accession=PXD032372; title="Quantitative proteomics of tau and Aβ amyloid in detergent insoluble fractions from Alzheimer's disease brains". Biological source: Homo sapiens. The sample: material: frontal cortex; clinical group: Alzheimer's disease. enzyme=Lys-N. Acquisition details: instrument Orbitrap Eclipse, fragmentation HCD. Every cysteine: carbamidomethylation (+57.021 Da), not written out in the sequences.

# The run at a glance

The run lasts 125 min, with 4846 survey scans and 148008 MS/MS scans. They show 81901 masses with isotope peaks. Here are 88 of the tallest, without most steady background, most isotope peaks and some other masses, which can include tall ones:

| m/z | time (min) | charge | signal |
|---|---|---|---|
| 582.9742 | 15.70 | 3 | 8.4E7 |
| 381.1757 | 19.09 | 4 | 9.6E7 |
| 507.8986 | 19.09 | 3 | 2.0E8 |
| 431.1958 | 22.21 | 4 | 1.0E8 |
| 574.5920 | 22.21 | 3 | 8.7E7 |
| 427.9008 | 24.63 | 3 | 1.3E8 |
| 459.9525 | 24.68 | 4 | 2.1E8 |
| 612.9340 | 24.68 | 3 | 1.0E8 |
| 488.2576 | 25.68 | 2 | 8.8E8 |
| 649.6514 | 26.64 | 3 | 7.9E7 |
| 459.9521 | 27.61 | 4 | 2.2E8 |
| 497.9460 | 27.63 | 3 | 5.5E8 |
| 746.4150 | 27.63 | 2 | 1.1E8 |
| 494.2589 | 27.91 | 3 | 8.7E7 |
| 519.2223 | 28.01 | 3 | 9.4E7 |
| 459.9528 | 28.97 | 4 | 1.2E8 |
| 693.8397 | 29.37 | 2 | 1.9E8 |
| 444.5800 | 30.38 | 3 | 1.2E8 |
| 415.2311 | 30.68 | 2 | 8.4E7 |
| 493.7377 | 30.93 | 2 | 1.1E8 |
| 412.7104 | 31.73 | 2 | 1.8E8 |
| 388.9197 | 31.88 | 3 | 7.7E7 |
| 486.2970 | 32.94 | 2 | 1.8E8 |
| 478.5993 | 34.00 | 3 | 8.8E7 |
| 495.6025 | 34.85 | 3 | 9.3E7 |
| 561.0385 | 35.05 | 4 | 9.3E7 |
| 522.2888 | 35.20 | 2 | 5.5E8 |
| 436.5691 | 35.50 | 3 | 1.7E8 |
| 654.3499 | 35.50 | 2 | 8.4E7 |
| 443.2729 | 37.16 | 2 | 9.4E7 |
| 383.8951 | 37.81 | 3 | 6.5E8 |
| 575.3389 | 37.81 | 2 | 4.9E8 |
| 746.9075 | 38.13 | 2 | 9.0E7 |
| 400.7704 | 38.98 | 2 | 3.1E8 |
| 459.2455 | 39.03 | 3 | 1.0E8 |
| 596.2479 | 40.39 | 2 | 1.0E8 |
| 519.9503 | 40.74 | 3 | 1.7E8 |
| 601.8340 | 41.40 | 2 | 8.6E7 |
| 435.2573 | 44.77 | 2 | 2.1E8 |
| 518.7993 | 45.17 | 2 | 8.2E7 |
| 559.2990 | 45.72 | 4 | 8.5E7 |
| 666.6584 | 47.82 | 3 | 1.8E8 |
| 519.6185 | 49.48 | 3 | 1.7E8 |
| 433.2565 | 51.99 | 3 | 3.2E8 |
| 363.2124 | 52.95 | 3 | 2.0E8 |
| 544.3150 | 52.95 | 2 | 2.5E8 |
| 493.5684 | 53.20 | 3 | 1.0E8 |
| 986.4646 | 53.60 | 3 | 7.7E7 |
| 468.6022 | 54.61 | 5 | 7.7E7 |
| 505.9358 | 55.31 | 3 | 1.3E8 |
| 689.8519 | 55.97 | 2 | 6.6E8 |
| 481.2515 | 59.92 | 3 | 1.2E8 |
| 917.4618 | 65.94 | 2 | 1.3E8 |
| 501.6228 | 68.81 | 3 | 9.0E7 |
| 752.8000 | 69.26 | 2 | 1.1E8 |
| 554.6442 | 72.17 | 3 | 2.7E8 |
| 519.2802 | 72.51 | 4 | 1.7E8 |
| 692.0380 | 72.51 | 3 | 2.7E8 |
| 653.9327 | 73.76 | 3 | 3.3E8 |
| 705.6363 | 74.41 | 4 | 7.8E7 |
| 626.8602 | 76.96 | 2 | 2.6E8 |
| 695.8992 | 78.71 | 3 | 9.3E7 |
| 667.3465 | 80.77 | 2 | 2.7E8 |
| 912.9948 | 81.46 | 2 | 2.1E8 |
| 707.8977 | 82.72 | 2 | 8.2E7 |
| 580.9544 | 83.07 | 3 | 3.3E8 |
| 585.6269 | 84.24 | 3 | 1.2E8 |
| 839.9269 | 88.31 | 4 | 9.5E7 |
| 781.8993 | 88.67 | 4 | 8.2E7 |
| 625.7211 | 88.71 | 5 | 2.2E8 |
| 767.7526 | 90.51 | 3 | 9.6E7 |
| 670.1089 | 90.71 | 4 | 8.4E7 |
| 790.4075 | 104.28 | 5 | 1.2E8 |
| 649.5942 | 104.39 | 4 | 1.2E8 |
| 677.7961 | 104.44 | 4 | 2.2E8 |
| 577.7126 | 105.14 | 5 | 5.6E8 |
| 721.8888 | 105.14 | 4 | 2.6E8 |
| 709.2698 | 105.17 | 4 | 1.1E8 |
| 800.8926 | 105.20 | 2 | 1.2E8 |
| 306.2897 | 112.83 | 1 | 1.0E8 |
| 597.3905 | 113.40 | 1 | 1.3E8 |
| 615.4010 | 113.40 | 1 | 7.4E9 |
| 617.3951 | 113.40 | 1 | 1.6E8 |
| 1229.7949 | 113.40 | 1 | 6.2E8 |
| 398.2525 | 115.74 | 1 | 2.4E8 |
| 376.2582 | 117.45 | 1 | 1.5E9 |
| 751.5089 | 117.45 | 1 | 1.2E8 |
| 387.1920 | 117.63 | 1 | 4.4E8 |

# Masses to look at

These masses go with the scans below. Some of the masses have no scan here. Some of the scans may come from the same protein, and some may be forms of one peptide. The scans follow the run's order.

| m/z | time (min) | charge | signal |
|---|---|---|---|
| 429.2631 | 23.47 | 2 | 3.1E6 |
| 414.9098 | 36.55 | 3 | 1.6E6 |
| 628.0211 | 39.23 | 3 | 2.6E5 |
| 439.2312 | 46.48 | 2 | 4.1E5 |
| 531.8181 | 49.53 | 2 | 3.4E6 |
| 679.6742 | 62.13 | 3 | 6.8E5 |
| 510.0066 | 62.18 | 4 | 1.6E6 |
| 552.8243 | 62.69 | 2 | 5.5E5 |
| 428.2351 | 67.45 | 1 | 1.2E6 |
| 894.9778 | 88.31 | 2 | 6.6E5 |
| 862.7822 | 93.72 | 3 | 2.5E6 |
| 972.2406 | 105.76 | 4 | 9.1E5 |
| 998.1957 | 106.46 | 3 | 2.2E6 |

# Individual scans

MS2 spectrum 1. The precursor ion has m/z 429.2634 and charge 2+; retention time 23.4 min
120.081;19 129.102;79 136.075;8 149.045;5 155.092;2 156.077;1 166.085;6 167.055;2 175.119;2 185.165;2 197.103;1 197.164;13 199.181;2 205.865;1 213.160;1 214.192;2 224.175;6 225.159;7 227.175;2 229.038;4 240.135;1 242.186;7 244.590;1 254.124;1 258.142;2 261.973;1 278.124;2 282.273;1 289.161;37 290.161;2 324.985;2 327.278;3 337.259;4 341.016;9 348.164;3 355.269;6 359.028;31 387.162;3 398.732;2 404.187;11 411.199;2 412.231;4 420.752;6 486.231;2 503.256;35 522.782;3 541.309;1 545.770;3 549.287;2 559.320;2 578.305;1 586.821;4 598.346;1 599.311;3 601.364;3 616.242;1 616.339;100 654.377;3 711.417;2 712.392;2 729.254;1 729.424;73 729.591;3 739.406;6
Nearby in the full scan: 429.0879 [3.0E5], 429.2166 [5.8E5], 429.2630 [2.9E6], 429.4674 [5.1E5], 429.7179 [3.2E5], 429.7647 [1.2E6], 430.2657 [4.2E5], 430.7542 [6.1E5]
Peptide: KLIVDGRG (strong, 95%)
Matched peaks: 616.339 y6 | 729.424 y7 | 289.161 y3 | 503.256 y5 | 404.187 y4 | 242.186 b2 | 225.159 b2-NH3 | 420.752 precursor-NH3 2+ | 224.175 b2-H2O | 355.269 b3 | 337.259 b3-H2O | 387.162 y4-NH3 | 327.278 a3 | 599.311 y6-NH3 | 214.192 a2 | 199.181 internal LI-CO | 185.165 internal IV-CO | 227.175 internal LI | 486.231 y5-NH3 | 712.392 y7-NH3 | 711.417 y7-H2O | 213.160 internal IV

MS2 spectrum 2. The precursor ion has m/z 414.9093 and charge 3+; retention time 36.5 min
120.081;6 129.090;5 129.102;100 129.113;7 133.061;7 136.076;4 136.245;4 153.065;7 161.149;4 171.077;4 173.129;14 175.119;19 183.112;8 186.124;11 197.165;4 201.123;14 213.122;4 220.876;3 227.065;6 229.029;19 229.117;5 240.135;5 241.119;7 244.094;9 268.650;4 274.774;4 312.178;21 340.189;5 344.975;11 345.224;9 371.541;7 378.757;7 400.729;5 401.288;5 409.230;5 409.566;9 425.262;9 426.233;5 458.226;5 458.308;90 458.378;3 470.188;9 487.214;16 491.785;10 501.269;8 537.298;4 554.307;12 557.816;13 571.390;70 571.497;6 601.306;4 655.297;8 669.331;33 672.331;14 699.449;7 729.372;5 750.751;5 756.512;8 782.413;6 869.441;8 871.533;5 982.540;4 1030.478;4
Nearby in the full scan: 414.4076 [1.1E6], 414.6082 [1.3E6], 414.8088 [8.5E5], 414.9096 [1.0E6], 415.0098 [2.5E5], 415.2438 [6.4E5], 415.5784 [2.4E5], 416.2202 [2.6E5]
Peptide: KDQDGKIGLRL (very strong, 99%)
Matched peaks: 458.308 y4 | 571.390 y5 | 487.214 b4 | 672.331 b6 | 557.816 y10 2+ | 491.785 y9-NH3 2+ | 470.188 b4-NH3 | 756.512 y7 | 655.297 b6-NH3 | 378.757 y7 2+ | 129.113 imm(R) | 871.533 y8 | 401.288 y3 | 409.230 precursor-NH3 3+
Likely co-fragmented peptide: KEVSM[Oxidation]DDHKLSLDELHR (5+, m/z 414.41): 175.119 y1 | 312.178 y2 | 425.262 y3 | 554.307 y4 | 669.331 y5 | 782.413 y6 | 869.441 y7

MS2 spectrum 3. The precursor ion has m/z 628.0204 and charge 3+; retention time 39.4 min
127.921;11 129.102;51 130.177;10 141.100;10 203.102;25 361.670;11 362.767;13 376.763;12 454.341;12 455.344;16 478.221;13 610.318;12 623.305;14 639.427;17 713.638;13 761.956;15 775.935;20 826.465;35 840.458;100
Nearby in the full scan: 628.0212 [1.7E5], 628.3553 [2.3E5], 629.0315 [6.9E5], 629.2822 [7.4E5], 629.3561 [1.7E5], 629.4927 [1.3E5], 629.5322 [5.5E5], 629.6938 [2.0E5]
Peptide: KRAAVLLEQERQQEIA (strong, 90%)
Matched peaks: 840.458 b14 2+ | 775.935 b13 2+ | 639.427 b6 | 376.763 b7 2+

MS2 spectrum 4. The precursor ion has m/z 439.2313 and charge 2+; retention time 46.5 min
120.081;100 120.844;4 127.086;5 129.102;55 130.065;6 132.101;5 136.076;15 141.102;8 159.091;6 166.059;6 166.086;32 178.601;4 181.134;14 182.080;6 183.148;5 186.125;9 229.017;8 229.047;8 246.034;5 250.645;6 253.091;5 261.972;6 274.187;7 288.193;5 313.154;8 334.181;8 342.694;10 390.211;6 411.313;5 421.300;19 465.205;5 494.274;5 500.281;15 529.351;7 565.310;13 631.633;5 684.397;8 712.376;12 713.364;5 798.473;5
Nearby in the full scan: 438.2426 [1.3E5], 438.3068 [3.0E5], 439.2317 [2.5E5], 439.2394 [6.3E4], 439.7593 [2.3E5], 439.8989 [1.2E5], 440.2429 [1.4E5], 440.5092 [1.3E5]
Peptide: KLHDAFF (weak, 45%) or KGPPNAFF (very weak, 5%)
The fragments do not clearly separate these candidates.
Matched peaks (top candidate): 120.081 imm(F) | 166.086 y1 | 565.310 b5 | 712.376 b6 | 313.154 y2 | 494.274 b4

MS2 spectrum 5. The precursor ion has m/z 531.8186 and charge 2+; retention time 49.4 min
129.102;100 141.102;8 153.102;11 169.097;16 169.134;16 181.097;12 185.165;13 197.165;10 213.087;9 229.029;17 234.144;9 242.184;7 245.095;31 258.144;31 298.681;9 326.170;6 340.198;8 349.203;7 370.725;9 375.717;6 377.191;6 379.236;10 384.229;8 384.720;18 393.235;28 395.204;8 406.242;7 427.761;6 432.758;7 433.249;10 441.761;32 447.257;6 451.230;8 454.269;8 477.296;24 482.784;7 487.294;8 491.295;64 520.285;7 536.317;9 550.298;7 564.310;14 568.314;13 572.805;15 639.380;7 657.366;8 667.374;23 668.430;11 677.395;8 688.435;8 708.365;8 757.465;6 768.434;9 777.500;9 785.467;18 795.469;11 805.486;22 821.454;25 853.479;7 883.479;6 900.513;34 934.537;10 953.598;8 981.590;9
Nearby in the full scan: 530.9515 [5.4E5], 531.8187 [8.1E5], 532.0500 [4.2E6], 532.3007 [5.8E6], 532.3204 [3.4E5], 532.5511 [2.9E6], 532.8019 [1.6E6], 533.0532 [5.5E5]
Peptide: KLLDVVHPAA (strong, 90%)
Matched peaks: 258.144 y3 | 821.454 y8 | 805.486 b7 | 668.430 b6 | 934.537 y9 | 777.500 a7 | 395.204 y4 | 487.294 b9 2+ | 708.365 y7 | 242.184 b2 | 377.191 y4-H2O

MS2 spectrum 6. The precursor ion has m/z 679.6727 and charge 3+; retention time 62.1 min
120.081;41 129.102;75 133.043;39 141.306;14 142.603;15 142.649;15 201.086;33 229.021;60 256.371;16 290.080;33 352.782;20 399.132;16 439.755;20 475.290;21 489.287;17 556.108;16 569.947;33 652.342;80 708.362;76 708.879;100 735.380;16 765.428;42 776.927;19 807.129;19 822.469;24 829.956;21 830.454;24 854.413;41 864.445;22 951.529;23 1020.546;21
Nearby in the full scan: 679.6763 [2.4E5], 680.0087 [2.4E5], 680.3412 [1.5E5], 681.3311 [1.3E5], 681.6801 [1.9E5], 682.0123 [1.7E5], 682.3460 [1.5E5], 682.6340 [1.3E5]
Peptide: KDHIVDPRDNILIECEA (strong, 90%)
Matched peaks: 708.879 b12 2+ | 652.342 b11 2+ | 708.362 b6 | 765.428 b13 2+ | 133.043 imm(C(cam)) | 201.086 y2-H2O | 830.454 b14 2+ 13C | 829.956 b14 2+

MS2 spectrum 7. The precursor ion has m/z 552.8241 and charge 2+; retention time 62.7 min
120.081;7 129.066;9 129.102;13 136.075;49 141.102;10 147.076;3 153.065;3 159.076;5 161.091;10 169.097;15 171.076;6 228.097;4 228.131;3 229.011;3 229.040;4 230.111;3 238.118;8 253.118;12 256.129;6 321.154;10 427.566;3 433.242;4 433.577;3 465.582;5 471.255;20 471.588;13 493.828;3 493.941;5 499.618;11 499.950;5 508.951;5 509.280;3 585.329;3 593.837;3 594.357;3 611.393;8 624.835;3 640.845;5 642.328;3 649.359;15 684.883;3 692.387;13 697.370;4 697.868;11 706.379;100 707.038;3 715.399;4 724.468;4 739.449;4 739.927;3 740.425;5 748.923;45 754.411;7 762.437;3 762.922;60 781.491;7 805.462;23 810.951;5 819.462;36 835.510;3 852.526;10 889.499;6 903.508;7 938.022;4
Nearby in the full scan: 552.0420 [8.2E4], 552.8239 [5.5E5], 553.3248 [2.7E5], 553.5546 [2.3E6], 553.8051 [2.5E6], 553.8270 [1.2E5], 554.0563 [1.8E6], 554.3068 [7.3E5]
Peptide: KQQLLIGAYA (strong, 90%)
Matched peaks: 136.075 imm(Y) | 253.118 y2 | 852.526 b8 | 611.393 b5 | 781.491 b7 | 724.468 b6 | 594.357 b5-NH3 | 835.510 b8-NH3

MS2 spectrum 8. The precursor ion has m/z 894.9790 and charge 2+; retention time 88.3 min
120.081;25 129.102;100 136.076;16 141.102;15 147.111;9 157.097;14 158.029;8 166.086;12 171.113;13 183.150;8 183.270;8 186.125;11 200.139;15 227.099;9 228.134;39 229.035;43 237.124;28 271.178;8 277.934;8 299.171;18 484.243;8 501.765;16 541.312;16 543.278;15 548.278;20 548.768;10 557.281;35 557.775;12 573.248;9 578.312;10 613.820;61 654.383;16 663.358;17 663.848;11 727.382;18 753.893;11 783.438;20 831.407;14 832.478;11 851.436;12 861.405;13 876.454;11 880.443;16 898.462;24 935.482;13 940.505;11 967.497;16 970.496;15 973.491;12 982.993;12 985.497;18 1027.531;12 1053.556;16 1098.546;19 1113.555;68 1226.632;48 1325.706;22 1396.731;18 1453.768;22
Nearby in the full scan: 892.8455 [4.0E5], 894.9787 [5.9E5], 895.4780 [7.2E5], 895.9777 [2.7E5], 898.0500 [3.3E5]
Peptide: KVQGGALEDSQLVAGVAF (very strong, 99%)
Matched peaks: 129.102 internal GV-CO | 1113.555 b11 | 613.820 b12 2+ | 1226.632 b12 | 228.134 internal VQ | 557.281 b11 2+ | 237.124 y2 | 120.081 imm(F) | 898.462 b9 | 1325.706 b13 | 1453.768 b15 | 783.438 b8 | 548.278 b11-H2O 2+ | 299.171 internal GGAL | 1396.731 b14 | 727.382 b15 2+ | 985.497 b10 | 663.358 b13 2+ | 967.497 b10-H2O | 880.443 b9-H2O | 654.383 b7 | 541.312 b6 | 200.139 internal VQ-CO | 157.097 internal GV | 171.113 internal VA | 166.086 y1 | 548.768 b11-NH3 2+ | 484.243 b10-H2O 2+

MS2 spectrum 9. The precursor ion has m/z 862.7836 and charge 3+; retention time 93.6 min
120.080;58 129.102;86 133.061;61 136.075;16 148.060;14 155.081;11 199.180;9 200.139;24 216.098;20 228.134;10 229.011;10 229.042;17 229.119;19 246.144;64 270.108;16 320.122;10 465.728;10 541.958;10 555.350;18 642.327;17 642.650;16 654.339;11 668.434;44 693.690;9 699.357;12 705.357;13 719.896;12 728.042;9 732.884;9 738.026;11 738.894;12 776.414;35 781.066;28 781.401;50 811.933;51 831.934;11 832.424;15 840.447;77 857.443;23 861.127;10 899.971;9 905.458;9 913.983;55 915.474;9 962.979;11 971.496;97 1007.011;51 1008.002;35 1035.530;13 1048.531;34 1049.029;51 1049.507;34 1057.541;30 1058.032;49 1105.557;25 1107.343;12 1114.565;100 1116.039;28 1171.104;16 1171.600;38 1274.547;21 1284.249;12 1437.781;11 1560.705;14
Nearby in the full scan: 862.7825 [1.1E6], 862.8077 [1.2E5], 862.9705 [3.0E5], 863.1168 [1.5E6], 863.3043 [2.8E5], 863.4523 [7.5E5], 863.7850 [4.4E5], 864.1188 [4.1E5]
Peptide: KALEIIPRQLCDNAGFDATNILN (very strong, 99%)
Matched peaks: 1114.565 b20 2+ | 971.496 b17 2+ | 840.447 b15 2+ | 246.144 y2 | 133.061 y1 | 120.080 imm(F) | 913.983 b16 2+ | 1049.029 b19-NH3 2+ | 811.933 b14 2+ | 1007.011 b18 2+ | 668.434 b6 | 1171.600 b21 2+ 13C | 776.414 b13 2+ | 1008.002 y18-NH3 2+ | 1048.531 b19-H2O 2+ | 1057.541 b19 2+ | 1105.557 b20-H2O 2+ | 200.139 b2 | 216.098 internal TN | 229.119 y2-NH3 | 555.350 b5 | 1171.104 b21 2+ | 1437.781 b12 | 962.979 b17-NH3 2+ | 831.934 b15-NH3 2+ | 320.122 internal GFD | 228.134 y2-H2O | 905.458 b16-NH3 2+

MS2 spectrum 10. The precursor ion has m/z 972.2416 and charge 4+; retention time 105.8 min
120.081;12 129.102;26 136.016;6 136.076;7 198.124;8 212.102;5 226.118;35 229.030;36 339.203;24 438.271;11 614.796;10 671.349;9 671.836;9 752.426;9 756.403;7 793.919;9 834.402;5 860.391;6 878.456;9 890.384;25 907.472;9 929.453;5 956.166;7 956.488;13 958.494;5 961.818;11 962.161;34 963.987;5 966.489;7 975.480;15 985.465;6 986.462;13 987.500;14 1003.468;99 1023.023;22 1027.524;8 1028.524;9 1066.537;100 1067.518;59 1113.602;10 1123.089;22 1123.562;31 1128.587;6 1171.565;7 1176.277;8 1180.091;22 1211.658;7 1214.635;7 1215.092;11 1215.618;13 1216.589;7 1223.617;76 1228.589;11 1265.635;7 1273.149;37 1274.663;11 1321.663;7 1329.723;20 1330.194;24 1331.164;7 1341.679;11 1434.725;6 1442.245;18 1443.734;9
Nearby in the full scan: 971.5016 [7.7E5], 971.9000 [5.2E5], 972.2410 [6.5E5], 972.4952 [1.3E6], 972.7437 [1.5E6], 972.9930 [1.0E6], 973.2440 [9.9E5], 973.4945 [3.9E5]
Peptide: KEGTDSSQGIPQLVSNISACQVIAEAVRTTLGPRGMD (strong, 90%)
Matched peaks: 1066.537 y20 2+ | 1003.468 b10 | 1223.617 y23 2+ | 1273.149 y24 2+ | 226.118 internal PQ | 890.384 b9 | 339.203 internal IPQ | 1023.023 y19 2+ | 1180.091 y22 2+ | 1123.089 y21 2+ | 1442.245 y27 2+ | 975.480 a10 | 987.500 y18 2+ | 986.462 b10-NH3 | 961.818 y27 3+ | 1341.679 b13 | 1228.589 b12 | 438.271 internal PQLV | 1215.092 y23-NH3 2+ | 614.796 b12 2+ | 671.349 b13 2+ | 793.919 y15 2+ | 907.472 y17 2+ | 198.124 internal PQ-CO | 1171.565 y22-NH3 2+ | 985.465 b10-H2O | 929.453 y9-H2O

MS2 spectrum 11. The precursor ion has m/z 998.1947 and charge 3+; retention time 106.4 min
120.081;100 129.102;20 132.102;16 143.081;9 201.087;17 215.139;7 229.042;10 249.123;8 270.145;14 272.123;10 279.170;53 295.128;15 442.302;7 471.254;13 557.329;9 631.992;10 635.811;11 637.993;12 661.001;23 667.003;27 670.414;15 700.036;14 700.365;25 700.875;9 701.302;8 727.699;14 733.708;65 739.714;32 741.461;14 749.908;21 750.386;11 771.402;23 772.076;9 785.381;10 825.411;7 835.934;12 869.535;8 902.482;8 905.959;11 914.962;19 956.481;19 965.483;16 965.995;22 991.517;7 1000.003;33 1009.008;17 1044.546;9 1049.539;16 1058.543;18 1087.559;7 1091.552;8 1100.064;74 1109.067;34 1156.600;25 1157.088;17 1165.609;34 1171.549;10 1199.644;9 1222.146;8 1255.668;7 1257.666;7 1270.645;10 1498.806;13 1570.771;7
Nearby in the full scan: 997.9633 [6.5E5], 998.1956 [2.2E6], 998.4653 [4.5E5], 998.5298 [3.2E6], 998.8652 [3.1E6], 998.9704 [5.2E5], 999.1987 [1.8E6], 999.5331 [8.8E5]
Peptide: KTLVDIAKSQDAEVGDGTTSVTLLAAEFL (very strong, 99%)
Matched peaks: 120.081 imm(F) | 1100.064 b22-H2O 2+ | 279.170 y2 | 1109.067 b22 2+ | 1165.609 b23 2+ | 1000.003 b20-H2O 2+ | 1156.600 b23-H2O 2+ | 749.908 b14 2+ | 956.481 b19-H2O 2+ | 914.962 b18 2+ | 1058.543 b21 2+ | 1009.008 b20 2+ | 1157.088 b23-NH3 2+ | 201.087 internal AE | 132.102 y1 | 965.483 b19 2+ | 1049.539 b21-H2O 2+ | 670.414 b6 | 1498.806 b14 | 835.934 b16 2+ | 905.959 b18-H2O 2+ | 272.123 internal VGD | 557.329 b5 | 143.081 internal AA | 1222.146 b24 2+ | 869.535 b8 | 1257.666 b25 2+ | 442.302 b4 | 215.139 internal TL

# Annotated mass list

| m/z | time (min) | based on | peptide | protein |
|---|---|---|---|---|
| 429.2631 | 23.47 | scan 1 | KLIVDGRG | CCT7 |
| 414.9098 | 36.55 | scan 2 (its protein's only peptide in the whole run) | KDQDGKIGLRL | SDCBP (rests on one peptide) |
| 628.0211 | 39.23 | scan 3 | KRAAVLLEQERQQEIA | SF3B2 |
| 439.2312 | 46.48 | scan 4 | KLHDAFF (only a guess) | SF3B2, if the peptide is right |
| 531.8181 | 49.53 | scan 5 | KLLDVVHPAA | CCT7 |
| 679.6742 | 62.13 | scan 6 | KDHIVDPRDNILIECEA | NFASC |
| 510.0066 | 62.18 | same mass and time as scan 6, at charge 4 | KDHIVDPRDNILIECEA | NFASC |
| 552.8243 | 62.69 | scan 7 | KQQLLIGAYA | CCT7 |
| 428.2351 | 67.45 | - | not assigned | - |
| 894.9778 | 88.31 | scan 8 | KVQGGALEDSQLVAGVAF | CCT7 |
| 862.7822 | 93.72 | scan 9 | KALEIIPRQLCDNAGFDATNILN | CCT7 |
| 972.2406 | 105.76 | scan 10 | KEGTDSSQGIPQLVSNISACQVIAEAVRTTLGPRGMD | CCT7 |
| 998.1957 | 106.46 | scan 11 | KTLVDIAKSQDAEVGDGTTSVTLLAAEFL | CCT7 |

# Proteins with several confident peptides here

- Scans 1, 5, 7, 8, 9, 10 and 11: 7 peptides of T-complex protein 1 subunit eta (CCT7, Q99832). These scans cover residues 10-54, 67-105, 199-216 and 430-462 of its 543 residues.